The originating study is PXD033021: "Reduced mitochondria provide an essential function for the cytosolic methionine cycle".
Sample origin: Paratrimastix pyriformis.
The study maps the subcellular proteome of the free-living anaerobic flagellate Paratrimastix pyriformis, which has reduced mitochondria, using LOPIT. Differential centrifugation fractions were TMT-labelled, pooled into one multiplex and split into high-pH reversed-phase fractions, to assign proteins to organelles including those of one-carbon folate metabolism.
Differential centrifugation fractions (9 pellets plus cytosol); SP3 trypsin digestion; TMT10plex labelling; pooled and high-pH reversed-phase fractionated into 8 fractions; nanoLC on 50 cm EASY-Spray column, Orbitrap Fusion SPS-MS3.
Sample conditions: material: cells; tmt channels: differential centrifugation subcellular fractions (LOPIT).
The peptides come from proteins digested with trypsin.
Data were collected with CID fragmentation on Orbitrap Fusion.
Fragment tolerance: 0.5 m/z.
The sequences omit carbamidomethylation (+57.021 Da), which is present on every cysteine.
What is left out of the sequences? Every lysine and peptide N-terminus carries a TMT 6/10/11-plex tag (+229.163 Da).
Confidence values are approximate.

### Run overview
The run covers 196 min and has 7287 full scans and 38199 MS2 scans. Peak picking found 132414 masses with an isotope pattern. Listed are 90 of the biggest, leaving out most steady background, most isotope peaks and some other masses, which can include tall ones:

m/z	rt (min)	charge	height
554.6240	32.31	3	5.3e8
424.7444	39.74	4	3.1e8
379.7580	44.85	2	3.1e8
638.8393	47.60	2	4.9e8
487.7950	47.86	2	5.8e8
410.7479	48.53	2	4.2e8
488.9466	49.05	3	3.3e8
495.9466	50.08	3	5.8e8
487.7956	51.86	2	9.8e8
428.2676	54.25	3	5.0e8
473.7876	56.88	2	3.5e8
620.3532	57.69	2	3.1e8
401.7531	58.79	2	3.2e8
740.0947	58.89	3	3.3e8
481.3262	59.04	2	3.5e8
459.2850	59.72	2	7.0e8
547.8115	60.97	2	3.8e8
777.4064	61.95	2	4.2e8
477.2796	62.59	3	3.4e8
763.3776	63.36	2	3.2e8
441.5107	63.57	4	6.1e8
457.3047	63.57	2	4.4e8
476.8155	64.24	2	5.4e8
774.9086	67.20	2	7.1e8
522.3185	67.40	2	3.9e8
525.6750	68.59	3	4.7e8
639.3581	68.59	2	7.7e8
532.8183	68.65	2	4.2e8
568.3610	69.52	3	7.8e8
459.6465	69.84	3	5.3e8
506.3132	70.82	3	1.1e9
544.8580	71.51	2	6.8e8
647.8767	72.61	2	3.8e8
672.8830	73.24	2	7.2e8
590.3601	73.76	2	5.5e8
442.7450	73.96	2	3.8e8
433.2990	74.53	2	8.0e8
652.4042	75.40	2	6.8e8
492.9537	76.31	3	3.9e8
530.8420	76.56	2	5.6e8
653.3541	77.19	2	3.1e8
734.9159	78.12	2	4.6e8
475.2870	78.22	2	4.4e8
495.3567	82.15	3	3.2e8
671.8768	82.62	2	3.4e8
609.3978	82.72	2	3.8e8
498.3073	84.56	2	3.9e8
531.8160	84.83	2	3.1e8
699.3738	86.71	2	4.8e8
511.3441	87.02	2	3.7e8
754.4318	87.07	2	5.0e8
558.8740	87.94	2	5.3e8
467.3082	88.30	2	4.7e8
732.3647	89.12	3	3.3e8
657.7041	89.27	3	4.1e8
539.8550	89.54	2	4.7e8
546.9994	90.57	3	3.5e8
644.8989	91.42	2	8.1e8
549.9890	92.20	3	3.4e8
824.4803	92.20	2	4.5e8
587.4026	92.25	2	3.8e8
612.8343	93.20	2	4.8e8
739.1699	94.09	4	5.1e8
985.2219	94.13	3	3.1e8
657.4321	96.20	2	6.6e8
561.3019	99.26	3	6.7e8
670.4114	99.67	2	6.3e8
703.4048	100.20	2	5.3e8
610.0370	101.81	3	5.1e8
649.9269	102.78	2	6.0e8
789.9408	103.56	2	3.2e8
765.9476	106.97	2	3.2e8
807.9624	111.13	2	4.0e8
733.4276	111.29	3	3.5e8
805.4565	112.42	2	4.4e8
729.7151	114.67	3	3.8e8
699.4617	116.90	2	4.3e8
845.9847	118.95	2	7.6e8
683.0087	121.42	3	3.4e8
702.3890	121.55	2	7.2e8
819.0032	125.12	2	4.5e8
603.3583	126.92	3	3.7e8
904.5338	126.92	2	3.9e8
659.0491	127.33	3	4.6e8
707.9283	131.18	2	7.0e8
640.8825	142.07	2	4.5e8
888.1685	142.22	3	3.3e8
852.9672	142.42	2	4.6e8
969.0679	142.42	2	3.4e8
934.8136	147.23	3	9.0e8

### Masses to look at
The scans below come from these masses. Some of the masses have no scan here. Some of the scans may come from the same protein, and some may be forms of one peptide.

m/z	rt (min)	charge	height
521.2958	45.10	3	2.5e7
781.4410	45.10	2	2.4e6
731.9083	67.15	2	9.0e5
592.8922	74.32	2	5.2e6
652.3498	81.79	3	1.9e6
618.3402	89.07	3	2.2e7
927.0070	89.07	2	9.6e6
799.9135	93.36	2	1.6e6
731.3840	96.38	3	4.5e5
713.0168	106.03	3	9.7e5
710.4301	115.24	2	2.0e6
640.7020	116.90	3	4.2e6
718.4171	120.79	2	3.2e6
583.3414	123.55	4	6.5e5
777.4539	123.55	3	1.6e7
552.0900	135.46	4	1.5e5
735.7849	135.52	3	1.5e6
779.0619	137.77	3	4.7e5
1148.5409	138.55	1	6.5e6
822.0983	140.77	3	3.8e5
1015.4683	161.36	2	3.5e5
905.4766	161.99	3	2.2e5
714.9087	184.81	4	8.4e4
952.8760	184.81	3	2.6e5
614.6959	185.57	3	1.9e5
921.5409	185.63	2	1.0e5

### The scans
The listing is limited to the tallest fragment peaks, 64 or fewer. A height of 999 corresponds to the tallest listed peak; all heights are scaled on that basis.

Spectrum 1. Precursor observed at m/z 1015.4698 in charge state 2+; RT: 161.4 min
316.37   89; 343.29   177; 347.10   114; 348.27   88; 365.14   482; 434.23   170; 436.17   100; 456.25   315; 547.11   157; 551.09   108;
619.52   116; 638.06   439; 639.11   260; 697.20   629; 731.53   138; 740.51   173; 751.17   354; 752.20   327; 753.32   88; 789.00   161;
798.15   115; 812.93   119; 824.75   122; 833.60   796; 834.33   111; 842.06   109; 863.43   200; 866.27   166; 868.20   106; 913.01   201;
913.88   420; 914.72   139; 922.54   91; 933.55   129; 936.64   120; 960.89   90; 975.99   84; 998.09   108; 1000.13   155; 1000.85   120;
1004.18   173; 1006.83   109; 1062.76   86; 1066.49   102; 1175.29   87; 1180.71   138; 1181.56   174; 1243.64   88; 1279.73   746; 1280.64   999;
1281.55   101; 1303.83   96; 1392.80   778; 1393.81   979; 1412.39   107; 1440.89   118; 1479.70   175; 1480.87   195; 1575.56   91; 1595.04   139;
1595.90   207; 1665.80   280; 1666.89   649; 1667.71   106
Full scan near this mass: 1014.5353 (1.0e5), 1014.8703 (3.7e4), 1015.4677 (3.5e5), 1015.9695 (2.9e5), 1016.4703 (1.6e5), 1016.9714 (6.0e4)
Best hit: LIYSDDEDVLSDACW (confidence 99%)
Assignments:
1392.80 b_10
1279.73 b_9
365.14 y_2
638.06 y_5
751.17 y_6
456.25 b_2
1665.80 b_13
1480.87 b_11 isotope
343.29 b_1
1479.70 b_11
1180.71 b_8
936.64 b_6
619.52 b_3
347.10 y_2-H2O
551.09 y_4
436.17 y_3

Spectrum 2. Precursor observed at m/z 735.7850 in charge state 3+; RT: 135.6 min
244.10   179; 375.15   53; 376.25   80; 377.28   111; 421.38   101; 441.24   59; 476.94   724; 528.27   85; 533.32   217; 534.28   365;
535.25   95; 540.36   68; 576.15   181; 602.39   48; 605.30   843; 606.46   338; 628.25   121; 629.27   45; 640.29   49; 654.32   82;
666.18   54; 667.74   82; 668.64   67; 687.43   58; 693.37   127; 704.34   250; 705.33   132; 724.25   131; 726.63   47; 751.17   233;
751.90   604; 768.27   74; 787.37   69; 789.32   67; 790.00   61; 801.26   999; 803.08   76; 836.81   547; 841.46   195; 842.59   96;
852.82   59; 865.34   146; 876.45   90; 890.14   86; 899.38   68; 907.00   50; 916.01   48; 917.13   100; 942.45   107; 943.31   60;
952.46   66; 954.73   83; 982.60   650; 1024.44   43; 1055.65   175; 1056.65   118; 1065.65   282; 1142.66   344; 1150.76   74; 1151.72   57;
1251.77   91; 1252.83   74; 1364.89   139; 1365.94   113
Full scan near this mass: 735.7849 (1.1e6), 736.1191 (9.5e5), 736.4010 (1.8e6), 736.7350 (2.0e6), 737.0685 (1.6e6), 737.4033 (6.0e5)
Best hit: LGLDLSNLPVIHVAGTK (confidence 99%)
Assignments:
801.26 b_13++
605.30 y_4
476.94 y_2
751.90 b_12++
836.81 b_14++
534.28 y_3
606.46 y_4 isotope
704.34 y_5
841.46 y_6
576.15 y_9++
1055.65 b_8
865.34 b_15++
1364.89 b_11
705.33 y_5 isotope
628.25 b_4
1056.65 b_8 isotope
1365.94 b_11 isotope
942.45 b_7
421.38 y_6++
842.59 y_6 isotope
535.25 y_3 isotope
1251.77 b_10
528.27 b_8++
954.73 y_7
376.25 y_1
1252.83 b_10 isotope
1150.76 y_9
789.32 y_13++
943.31 b_7 isotope
687.43 y_5-NH3
1151.72 y_9 isotope
629.27 b_4 isotope

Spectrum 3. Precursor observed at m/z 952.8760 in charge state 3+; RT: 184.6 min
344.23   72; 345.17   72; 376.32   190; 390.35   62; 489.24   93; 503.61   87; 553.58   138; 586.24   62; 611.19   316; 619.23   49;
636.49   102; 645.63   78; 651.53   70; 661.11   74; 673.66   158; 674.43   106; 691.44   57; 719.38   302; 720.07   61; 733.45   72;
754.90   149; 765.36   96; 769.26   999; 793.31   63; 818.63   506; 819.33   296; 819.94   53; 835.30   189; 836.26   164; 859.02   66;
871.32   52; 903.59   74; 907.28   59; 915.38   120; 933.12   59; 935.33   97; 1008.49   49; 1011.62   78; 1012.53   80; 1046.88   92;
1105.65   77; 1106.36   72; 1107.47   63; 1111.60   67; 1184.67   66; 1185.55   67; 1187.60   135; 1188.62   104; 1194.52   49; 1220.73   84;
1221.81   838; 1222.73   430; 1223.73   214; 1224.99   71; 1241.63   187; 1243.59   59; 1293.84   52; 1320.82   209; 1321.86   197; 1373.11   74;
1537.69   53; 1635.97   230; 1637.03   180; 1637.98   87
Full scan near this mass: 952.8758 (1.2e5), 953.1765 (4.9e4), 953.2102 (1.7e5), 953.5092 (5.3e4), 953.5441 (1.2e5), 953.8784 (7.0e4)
Best hit: NPPIQQVVDCGVVPIFVEFLK (confidence 99%)
Assignments:
769.26 b_12++
1221.81 y_8
818.63 b_13++
1222.73 y_8 isotope
611.19 b_9++ or y_8++
719.38 b_11++
819.33 y_12++
1635.97 b_13
1320.82 y_9
1321.86 y_9 isotope
376.32 y_1
1241.63 b_20++
553.58 b_8++
636.49 y_3
1046.88 b_17++
1220.73 b_9
1011.62 y_6
1105.65 b_8
661.11 y_9++
344.23 b_1
651.53 b_4
1184.67 b_19++

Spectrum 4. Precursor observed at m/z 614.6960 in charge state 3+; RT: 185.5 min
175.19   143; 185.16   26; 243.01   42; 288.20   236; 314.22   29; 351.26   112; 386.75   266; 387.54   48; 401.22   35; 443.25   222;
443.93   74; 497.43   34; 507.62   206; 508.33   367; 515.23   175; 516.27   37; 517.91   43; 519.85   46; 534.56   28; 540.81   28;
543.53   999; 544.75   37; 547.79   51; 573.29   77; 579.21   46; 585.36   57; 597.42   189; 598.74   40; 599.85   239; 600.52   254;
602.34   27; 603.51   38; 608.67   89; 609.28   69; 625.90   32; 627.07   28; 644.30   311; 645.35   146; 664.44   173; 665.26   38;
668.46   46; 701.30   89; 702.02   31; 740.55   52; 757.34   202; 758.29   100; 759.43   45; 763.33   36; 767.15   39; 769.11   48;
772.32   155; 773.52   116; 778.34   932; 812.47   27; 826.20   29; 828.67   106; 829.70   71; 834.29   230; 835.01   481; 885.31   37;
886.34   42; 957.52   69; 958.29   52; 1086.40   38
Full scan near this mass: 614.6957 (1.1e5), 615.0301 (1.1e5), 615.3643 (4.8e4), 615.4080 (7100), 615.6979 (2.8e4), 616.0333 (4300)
Best hit: ICVVALEALENILR (confidence 99%)
Assignments:
543.53 b_8++
778.34 b_12++
644.30 y_5
386.75 b_5++
599.85 b_9++
288.20 y_2
834.29 b_13++
443.25 b_6++
507.62 b_7++
757.34 y_6
515.23 y_4
664.44 b_10++
772.32 b_5
645.35 y_5 isotope
175.19 y_1
351.26 b_4++
828.67 y_7
758.29 y_6 isotope
608.67 p-H2O+++
701.30 b_4
829.70 y_7 isotope
957.52 y_8
516.27 y_4 isotope
401.22 y_3
602.34 b_3

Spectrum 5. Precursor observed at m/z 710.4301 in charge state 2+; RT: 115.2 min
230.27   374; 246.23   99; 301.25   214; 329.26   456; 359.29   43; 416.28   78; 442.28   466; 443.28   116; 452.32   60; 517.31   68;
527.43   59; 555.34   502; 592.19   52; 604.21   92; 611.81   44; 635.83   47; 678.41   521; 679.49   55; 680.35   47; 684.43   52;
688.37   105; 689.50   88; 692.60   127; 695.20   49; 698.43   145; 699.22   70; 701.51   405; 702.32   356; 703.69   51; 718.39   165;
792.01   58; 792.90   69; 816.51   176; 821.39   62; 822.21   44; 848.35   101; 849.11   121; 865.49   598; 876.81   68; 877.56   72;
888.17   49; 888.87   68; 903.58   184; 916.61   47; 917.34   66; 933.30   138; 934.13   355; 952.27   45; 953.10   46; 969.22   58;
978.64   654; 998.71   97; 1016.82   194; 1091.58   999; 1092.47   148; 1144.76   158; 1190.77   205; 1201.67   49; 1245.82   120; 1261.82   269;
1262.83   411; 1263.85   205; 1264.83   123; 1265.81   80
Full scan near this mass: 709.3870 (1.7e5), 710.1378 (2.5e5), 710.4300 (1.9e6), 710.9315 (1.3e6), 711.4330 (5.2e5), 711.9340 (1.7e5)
Best hit: VLLFNSLQTR (confidence 99%)
Assignments:
1091.58 y_9
978.64 y_8
865.49 y_7
555.34 b_3
442.28 b_2
329.26 b_1
701.51 p-H2O++
301.25 a_1
1016.82 b_7
903.58 b_6
816.51 b_5
718.39 y_6
1144.76 b_8
1092.47 y_9 isotope
1245.82 b_9
443.28 b_2 isotope
848.35 y_7-NH3
998.71 b_7-H2O
604.21 y_5
517.31 y_4
527.43 a_3
684.43 b_4-H2O

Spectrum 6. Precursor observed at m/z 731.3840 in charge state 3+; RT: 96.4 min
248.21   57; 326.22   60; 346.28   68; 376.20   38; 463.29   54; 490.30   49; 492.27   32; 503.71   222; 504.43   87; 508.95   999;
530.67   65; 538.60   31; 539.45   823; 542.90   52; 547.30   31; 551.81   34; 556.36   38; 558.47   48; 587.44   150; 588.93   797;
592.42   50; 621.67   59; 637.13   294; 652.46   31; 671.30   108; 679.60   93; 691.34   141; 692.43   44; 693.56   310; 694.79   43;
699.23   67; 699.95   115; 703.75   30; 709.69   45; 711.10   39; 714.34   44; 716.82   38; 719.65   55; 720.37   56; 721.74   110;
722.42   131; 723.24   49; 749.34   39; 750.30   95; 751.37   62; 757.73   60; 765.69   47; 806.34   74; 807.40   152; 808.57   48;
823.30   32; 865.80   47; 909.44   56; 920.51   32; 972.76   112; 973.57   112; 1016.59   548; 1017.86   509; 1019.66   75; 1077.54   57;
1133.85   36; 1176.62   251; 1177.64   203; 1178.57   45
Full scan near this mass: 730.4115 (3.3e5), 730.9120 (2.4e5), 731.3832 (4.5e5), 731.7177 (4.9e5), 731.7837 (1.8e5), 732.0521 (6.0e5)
Best hit: EMSATQEAVPLDPAM(ox)K (confidence 99%)
Assignments:
508.95 y_7++
539.45 b_8++
588.93 b_9++
1016.59 y_7
693.56 b_11++
637.13 b_10++
1176.62 b_9
503.71 b_7++
1177.64 b_9 isotope
691.34 y_4
722.42 y_11++
806.34 y_5
1077.54 b_8
490.30 b_2
558.47 y_8++
692.43 y_4 isotope
749.34 b_5
376.20 y_1

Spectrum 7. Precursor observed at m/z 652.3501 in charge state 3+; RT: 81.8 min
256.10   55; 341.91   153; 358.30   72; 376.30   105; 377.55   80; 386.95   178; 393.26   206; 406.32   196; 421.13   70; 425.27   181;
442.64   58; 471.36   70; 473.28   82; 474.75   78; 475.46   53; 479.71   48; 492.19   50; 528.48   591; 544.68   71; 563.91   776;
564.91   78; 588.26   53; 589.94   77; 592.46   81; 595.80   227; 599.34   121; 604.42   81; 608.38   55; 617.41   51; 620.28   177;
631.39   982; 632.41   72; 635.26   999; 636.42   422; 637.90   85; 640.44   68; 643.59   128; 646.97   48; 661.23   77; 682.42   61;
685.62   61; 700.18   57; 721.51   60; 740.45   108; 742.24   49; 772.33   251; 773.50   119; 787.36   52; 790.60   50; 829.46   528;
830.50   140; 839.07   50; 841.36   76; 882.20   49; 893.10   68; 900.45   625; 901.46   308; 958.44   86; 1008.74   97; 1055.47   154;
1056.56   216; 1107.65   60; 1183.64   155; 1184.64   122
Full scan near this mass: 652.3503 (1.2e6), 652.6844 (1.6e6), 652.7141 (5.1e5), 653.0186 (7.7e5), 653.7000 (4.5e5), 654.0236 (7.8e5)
Best hit: QLQTEAPWHPYVTR (confidence 99%)
Assignments:
635.26 y_5
563.91 y_9++
900.45 b_6
528.48 y_8++
829.46 b_5
636.42 y_5 isotope
901.46 b_6 isotope
772.33 y_6
386.95 y_6++
1183.64 b_8
1055.47 y_8
830.50 b_5 isotope
1184.64 b_8 isotope
599.34 b_3
773.50 y_6 isotope
376.30 y_9+++
958.44 y_7
592.46 b_8++
471.36 b_2
682.42 b_4-H2O
479.71 y_7++

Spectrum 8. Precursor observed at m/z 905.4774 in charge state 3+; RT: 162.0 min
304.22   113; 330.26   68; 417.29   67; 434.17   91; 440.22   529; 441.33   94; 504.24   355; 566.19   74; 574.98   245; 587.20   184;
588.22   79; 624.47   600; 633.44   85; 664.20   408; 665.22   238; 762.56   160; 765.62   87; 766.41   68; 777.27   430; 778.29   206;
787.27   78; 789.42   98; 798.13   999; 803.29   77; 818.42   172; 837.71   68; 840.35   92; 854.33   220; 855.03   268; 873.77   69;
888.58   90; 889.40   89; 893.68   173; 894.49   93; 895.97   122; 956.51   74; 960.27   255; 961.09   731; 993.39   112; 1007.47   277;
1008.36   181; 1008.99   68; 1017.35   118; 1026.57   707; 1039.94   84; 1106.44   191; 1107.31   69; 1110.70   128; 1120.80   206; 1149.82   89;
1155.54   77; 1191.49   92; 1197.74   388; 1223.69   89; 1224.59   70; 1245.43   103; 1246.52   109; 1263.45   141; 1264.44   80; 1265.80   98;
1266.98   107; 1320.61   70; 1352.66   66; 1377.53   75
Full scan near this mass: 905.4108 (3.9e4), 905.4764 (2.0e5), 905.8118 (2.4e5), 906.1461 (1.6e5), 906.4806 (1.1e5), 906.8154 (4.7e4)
Best hit: PIPPATTSATVEEALTEICSLER (confidence 99%)
Assignments:
798.13 b_14++
624.47 b_11-H2O++
440.22 b_2
777.27 y_6
664.20 y_5
504.24 y_4
1007.47 y_8
854.33 b_15++
778.29 y_6 isotope
1106.44 b_19++
1008.36 y_8 isotope
762.56 b_13++
304.22 y_2
1265.80 b_11
441.33 b_2 isotope
1191.49 y_10
1149.82 b_20++
633.44 b_11++
1320.61 y_11
417.29 y_3

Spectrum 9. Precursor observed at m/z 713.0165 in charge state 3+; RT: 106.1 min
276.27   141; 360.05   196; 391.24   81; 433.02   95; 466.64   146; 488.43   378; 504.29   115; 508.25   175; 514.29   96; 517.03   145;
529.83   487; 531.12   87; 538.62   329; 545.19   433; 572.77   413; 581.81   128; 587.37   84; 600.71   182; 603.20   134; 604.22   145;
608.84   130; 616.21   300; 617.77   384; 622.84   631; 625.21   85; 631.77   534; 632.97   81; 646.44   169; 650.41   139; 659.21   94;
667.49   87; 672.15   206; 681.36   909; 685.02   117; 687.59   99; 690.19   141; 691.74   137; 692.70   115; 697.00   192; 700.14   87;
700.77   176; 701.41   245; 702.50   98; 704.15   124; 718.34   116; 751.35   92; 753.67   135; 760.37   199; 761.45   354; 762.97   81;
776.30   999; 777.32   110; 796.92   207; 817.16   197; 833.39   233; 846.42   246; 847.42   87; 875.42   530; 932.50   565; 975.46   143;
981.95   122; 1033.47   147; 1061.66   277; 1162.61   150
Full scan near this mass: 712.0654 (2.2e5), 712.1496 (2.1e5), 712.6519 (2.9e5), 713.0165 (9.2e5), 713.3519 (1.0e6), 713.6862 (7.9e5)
Best hit: FHFGEQTWVCAPAMAR (confidence 99%)
Assignments:
776.30 y_7
681.36 b_9++
622.84 b_8-H2O++
631.77 b_8++
875.42 y_8
545.19 y_5
488.43 b_6++
761.45 b_10++
538.62 b_7++
616.21 y_6
796.92 b_11++
360.05 y_3-NH3 or b_4++
1162.61 y_10
975.46 b_6
981.95 b_15++
718.34 b_4
777.32 y_7 isotope
514.29 b_2
531.12 y_9++

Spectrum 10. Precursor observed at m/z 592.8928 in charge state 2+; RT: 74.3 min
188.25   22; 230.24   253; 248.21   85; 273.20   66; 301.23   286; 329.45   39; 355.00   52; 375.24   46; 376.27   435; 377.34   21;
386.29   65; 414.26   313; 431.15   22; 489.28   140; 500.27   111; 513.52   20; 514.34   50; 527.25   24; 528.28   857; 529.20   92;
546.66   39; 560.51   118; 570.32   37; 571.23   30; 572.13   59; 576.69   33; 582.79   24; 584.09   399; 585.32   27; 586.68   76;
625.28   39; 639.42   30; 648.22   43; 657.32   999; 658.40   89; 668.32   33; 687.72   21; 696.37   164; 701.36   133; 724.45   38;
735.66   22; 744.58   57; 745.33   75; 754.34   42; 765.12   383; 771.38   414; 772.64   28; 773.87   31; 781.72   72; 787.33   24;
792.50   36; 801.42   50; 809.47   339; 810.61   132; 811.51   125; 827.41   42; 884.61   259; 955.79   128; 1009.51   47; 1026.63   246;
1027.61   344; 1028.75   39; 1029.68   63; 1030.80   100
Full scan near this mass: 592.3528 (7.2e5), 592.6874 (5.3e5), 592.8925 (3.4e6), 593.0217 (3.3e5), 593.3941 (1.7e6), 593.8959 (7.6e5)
Best hit: ALNPAIK (confidence 99%)
Assignments:
657.32 y_4
528.28 b_3
376.27 y_1
771.38 y_5
584.09 p-H2O++
809.47 b_6
414.26 b_2
301.23 b_1
884.61 y_6
696.37 b_5
489.28 y_2
810.61 b_6 isotope
560.51 y_3
500.27 a_3
529.20 b_3 isotope
658.40 y_4 isotope
273.20 a_1
754.34 y_5-NH3
625.28 b_4
792.50 b_6-NH3
639.42 y_4-H2O
377.34 y_1 isotope

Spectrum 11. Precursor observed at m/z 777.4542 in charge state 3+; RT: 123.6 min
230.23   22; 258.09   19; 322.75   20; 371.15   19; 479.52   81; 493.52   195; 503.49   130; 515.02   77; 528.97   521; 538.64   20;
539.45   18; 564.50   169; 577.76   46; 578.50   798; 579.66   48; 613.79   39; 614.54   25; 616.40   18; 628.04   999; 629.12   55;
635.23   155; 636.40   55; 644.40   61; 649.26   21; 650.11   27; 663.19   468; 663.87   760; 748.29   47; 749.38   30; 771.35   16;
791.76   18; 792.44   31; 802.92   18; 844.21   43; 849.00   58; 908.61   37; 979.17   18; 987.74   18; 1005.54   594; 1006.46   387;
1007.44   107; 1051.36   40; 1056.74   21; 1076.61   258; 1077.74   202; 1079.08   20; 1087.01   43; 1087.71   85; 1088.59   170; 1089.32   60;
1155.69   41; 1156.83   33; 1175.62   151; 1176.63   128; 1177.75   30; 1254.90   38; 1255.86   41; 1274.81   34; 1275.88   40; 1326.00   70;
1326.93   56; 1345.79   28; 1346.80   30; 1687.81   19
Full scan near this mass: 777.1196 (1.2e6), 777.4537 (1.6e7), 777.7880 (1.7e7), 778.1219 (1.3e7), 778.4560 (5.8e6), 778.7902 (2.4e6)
Best hit: GKPPFAVVAPCLPYLSR (confidence 99%)
Assignments:
628.04 b_8++
578.50 b_7++
663.87 b_9++
1005.54 y_8
528.97 b_6++
1006.46 y_8 isotope
1076.61 y_9
1077.74 y_9 isotope
493.52 b_5++
635.23 y_5
1175.62 y_10
503.49 y_8++
1176.63 y_10 isotope
1326.00 b_9
644.40 b_2
1326.93 b_9 isotope
636.40 y_5 isotope
748.29 y_6
844.21 y_15++
1155.69 b_7
1254.90 b_8
908.61 y_7
1274.81 y_11
1156.83 b_7 isotope
749.38 y_6 isotope
1345.79 y_12
1056.74 b_6

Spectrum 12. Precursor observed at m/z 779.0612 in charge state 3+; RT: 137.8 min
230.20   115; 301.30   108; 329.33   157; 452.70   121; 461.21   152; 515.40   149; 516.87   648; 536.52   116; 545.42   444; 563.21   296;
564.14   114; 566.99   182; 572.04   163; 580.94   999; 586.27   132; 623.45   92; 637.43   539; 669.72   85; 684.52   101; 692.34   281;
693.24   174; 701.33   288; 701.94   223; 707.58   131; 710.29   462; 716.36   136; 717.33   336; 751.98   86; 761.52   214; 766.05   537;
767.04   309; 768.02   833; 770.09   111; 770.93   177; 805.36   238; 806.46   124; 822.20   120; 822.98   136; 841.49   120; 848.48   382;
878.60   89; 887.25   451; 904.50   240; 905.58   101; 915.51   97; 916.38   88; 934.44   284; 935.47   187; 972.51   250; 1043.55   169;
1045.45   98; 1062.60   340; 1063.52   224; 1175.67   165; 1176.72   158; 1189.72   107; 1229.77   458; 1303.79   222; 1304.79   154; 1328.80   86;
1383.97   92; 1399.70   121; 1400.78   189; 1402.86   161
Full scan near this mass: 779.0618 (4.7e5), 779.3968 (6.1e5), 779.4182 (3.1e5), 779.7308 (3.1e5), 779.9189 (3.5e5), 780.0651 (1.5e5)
Best hit: FFAGDHQGALQEIEGMLSR (confidence 99%)
Assignments:
580.94 b_9++
516.87 b_7++
637.43 b_10++
766.05 b_12++
887.25 b_14++
545.42 b_8++
1062.60 y_9
563.21 y_5
701.33 b_11++
934.44 y_8
692.34 y_6
904.50 b_6
805.36 y_7
1063.52 y_9 isotope
1303.79 y_12
935.47 y_8 isotope
1175.67 y_10
1304.79 y_12 isotope
716.36 y_13++
806.46 y_7 isotope
452.70 b_6++
564.14 y_5 isotope
905.58 b_6 isotope
915.51 b_15++

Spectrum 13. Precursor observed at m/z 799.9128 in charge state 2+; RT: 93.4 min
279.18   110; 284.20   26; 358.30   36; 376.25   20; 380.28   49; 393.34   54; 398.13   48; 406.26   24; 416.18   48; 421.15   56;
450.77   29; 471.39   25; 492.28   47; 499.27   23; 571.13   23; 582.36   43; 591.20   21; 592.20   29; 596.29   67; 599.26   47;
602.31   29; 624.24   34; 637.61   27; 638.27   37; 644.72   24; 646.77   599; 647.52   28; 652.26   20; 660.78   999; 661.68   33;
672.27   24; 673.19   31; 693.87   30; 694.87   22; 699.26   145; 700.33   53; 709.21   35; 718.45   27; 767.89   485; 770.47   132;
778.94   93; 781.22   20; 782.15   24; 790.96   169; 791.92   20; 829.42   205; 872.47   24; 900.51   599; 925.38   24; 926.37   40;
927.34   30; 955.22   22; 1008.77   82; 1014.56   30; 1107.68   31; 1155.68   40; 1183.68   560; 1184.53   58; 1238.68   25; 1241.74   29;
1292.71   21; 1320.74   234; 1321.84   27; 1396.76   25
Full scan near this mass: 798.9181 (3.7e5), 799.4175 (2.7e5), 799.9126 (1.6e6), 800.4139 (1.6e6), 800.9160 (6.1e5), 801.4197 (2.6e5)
Against scan 7, the neutral mass is about 356.22 Da lighter. Shared peaks include scan 7's b_2, b_3, b_5, b_6 and b_8. Moved by the same mass: scan 7's y_5 to 279.18 (y_2 here), y_6 to 416.18 (y_3 here), y_7 to 602.31 (y_4 here), y_8 to 699.26 (y_5 here).
Best hit: QLQTEAPWHPY (confidence 99%)
Assignments:
660.78 b_9++
900.51 b_6
1183.68 b_8
1320.74 b_9
829.42 b_5
790.96 p-H2O++
699.26 y_5
770.47 y_6
279.18 y_2
1184.53 b_8 isotope
398.13 y_3-H2O
416.18 y_3
599.26 b_3
582.36 b_3-NH3
1155.68 a_8
358.30 b_1
1241.74 y_10
602.31 y_4
1321.84 b_9 isotope
471.39 b_2
872.47 a_6
1292.71 a_9

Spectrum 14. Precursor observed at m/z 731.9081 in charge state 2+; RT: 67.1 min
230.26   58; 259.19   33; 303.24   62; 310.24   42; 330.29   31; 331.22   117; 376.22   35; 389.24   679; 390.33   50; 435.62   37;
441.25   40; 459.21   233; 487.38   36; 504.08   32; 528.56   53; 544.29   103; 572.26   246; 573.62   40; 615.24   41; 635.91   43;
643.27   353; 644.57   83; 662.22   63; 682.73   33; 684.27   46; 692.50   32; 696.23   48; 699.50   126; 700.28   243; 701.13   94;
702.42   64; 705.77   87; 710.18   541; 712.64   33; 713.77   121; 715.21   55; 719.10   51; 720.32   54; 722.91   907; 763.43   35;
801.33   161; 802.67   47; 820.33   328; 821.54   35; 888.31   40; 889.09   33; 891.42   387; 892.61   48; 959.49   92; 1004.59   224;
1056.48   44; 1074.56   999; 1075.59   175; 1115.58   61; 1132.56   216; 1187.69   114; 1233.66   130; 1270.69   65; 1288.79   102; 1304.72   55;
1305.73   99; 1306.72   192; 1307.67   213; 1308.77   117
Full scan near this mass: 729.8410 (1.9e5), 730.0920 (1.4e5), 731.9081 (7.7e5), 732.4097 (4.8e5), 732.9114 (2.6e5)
Best hit: TQLAGTSADLTR (confidence 99%)
Assignments:
1074.56 b_9
722.91 p-H2O++
389.24 y_3
891.42 y_9
643.27 b_4
820.33 y_8
572.26 b_3
700.28 b_5
459.21 b_2
1004.59 y_10
1132.56 y_11
1075.59 b_9 isotope
801.33 b_6
331.22 b_1
1187.69 b_10
544.29 a_3
1288.79 b_11
701.13 b_5 isotope
959.49 b_8
1270.69 b_11-H2O
662.22 y_6
303.24 a_1
1115.58 y_11-NH3
390.33 y_3 isotope
892.61 y_9 isotope
1056.48 b_9-H2O
615.24 a_4
441.25 b_2-H2O
888.31 b_7
763.43 y_7
259.19 y_2-NH3
504.08 y_4

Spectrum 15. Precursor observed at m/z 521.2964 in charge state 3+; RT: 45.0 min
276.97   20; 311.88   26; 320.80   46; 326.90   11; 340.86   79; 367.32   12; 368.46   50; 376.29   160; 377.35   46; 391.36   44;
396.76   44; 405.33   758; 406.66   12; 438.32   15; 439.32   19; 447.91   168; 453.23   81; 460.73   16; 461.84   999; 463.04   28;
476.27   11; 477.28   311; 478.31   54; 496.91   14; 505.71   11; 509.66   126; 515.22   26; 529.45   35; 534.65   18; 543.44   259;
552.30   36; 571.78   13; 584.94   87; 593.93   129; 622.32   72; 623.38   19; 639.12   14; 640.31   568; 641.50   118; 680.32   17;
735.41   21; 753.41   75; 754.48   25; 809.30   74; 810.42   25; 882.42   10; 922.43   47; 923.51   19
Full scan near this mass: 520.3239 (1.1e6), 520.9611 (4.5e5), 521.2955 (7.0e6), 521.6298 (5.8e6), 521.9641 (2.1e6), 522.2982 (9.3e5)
Best hit: HANQEIYTK (confidence 99%)
Assignments:
461.84 b_6++
405.33 b_5++
640.31 y_3
477.28 y_2
543.44 b_7++
376.29 y_1
593.93 b_8++
641.50 y_3 isotope
584.94 b_8-H2O++
453.23 b_6-NH3++ or b_6-H2O++
340.86 b_4++
753.41 y_4
809.30 b_5
622.32 y_3-H2O
478.31 y_2 isotope
922.43 b_6
320.80 y_3++
552.30 b_3
810.42 b_5 isotope
754.48 y_4 isotope
735.41 y_4-H2O
623.38 y_3-H2O isotope
923.51 b_6 isotope
680.32 b_4
882.42 y_5

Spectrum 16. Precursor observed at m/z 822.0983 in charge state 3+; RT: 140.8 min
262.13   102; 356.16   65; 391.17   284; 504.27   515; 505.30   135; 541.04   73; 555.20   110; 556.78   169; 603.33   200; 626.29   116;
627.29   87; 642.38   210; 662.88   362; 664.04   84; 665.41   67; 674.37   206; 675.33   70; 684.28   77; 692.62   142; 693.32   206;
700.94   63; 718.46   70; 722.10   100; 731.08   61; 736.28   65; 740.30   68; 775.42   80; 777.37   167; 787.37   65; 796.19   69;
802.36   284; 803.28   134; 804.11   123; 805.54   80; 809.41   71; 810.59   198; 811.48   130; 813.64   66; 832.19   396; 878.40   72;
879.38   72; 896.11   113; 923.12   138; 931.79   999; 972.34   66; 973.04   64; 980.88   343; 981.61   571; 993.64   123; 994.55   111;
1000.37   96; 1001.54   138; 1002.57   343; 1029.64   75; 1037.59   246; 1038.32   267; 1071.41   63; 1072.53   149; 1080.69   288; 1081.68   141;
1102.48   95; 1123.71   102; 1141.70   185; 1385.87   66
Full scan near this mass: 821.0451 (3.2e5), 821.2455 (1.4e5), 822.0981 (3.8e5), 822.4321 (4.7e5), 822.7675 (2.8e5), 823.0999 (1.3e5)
Best hit: ALSYLTDSPEENIQAVIESR (confidence 99%)
Assignments:
931.79 b_15++
504.27 y_4
832.19 b_13++
980.88 b_16++
1080.69 b_8
391.17 y_3
802.36 y_7
1037.59 b_17++
674.37 y_6
693.32 y_12++
603.33 y_5
777.37 b_5
1081.68 b_8 isotope
505.30 y_4 isotope
803.28 y_7 isotope
993.64 b_7
896.11 b_14++
262.13 y_2
1102.48 b_18++
775.42 b_12++
1029.64 y_9
878.40 b_6
675.33 y_6 isotope
718.46 b_11++
736.28 y_13++

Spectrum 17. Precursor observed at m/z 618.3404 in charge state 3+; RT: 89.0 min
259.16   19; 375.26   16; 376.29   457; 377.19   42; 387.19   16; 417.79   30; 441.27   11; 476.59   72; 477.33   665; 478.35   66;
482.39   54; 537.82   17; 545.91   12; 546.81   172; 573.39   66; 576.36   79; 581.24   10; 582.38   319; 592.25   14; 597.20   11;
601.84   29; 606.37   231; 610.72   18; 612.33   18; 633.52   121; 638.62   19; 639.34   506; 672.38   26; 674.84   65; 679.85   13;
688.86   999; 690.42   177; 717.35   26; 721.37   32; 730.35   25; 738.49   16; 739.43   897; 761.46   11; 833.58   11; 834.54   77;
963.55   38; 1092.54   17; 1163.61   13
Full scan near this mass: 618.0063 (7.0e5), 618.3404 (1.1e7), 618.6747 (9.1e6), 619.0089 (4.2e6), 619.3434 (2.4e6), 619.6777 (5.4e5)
Best hit: YAQEIEEAGGVTK (confidence 99%)
Assignments:
688.86 b_11++
739.43 b_12++
477.33 y_2
639.34 b_10++
376.29 y_1
582.38 b_8++
690.42 y_5
546.81 b_7++
633.52 y_4
576.36 y_3
834.54 b_5
573.39 b_8-H2O++
478.35 y_2 isotope
482.39 b_6++
377.19 y_1 isotope
963.55 b_6
721.37 b_4
417.79 b_5++
601.84 b_9-H2O++
672.38 y_5-H2O
730.35 b_12-H2O++
1092.54 b_7
1163.61 b_8
761.46 y_6

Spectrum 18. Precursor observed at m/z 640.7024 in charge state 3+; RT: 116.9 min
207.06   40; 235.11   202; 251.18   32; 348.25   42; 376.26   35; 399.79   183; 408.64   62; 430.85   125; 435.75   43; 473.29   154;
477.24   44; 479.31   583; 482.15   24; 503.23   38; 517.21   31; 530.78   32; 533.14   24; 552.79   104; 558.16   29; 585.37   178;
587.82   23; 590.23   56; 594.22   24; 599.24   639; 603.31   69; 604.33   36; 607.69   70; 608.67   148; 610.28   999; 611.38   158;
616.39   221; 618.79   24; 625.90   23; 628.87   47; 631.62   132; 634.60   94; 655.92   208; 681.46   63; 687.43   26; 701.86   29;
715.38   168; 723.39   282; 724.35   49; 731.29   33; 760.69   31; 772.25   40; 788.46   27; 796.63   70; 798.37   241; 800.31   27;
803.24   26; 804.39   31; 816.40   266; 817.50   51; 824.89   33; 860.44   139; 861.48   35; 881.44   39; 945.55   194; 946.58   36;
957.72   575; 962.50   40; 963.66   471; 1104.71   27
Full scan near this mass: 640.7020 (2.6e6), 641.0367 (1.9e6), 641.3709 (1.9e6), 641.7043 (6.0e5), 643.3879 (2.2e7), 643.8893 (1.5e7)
Best hit: DGTLVTFPHLPLAGPR (confidence 99%)
Assignments:
610.28 y_6
599.24 b_9++
479.31 y_9++
963.66 b_7
723.39 y_7
816.40 b_6
798.37 b_6-H2O
616.39 b_4
655.92 b_10++
945.55 b_7-H2O
715.38 b_5
611.38 y_6 isotope
860.44 y_8
430.85 y_8++
552.79 y_10++
634.60 p-H2O+++
796.63 b_13++
603.31 y_11++
817.50 b_6 isotope
724.35 y_7 isotope
503.23 b_3
946.58 b_7-H2O isotope
861.48 y_8 isotope
824.89 b_14++
530.78 b_8++
1104.71 y_10

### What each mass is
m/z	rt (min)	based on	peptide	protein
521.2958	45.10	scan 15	HANQEIYTK	Importin subunit alpha (A0ABQ8UV00)
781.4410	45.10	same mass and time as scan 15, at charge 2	HANQEIYTK	Importin subunit alpha (A0ABQ8UV00)
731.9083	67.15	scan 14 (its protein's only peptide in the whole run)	TQLAGTSADLTR	E3 ubiquitin-protein ligase HECTD1 (A0ABQ8UB54) (rests on one peptide)
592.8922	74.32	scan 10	ALNPAIK	C2 domain-containing protein (A0ABQ8UBG2)
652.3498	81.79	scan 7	QLQTEAPWHPYVTR	Coatomer subunit epsilon (CopE) (A0ABQ8UBJ7)
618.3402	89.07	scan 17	YAQEIEEAGGVTK	Importin subunit alpha (A0ABQ8UV00)
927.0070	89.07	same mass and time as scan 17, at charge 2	YAQEIEEAGGVTK	Importin subunit alpha (A0ABQ8UV00)
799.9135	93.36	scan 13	QLQTEAPWHPY	Coatomer subunit epsilon (CopE) (A0ABQ8UBJ7)
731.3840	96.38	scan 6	EMSATQEAVPLDPAM(ox)K	Importin subunit alpha (A0ABQ8UV00)
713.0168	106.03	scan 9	FHFGEQTWVCAPAMAR	C2 domain-containing protein (A0ABQ8UBG2)
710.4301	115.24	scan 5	VLLFNSLQTR	tetrahydrofolate synthase (A0ABQ8UTY6)
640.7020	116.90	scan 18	DGTLVTFPHLPLAGPR	C2 domain-containing protein (A0ABQ8UBG2)
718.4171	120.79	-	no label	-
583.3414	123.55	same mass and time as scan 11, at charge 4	GKPPFAVVAPCLPYLSR	Importin subunit alpha (A0ABQ8UV00)
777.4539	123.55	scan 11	GKPPFAVVAPCLPYLSR	Importin subunit alpha (A0ABQ8UV00)
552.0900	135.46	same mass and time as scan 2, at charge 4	LGLDLSNLPVIHVAGTK	tetrahydrofolate synthase (A0ABQ8UTY6)
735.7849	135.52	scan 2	LGLDLSNLPVIHVAGTK	tetrahydrofolate synthase (A0ABQ8UTY6)
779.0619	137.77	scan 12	FFAGDHQGALQEIEGMLSR	Coatomer subunit epsilon (CopE) (A0ABQ8UBJ7)
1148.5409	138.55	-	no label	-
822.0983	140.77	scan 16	ALSYLTDSPEENIQAVIESR	Importin subunit alpha (A0ABQ8UV00)
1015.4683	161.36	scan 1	LIYSDDEDVLSDACW	Importin subunit alpha (A0ABQ8UV00)
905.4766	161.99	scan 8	PIPPATTSATVEEALTEICSLER	tetrahydrofolate synthase (A0ABQ8UTY6)
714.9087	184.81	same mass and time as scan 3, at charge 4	NPPIQQVVDCGVVPIFVEFLK	Importin subunit alpha (A0ABQ8UV00)
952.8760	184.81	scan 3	NPPIQQVVDCGVVPIFVEFLK	Importin subunit alpha (A0ABQ8UV00)
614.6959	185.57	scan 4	ICVVALEALENILR	Importin subunit alpha (A0ABQ8UV00)
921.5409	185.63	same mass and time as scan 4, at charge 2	ICVVALEALENILR	Importin subunit alpha (A0ABQ8UV00)

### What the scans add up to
- Scans 1, 3, 4, 6, 11, 15, 16 and 17: 8 peptides of Importin subunit alpha (PAPYR_148, A0ABQ8UV00). These scans cover residues 57-72, 109-129, 235-286, 428-441, 456-468 and 475-483 of its 590 residues.
- Scans 2, 5 and 8: 3 peptides of tetrahydrofolate synthase (PAPYR_1465, A0ABQ8UTY6). These scans cover residues 46-62, 475-484 and 536-558 of its 601 residues.
- Scans 7, 12 and 13: 3 peptides of Coatomer subunit epsilon (CopE) (PAPYR_8051, A0ABQ8UBJ7). These scans cover residues 39-57 and 292-305 of its 323 residues.
- Scans 9, 10 and 18: 3 peptides of C2 domain-containing protein (PAPYR_10211, A0ABQ8UBG2). These scans cover residues 10-16, 109-124 and 178-193 of its 244 residues.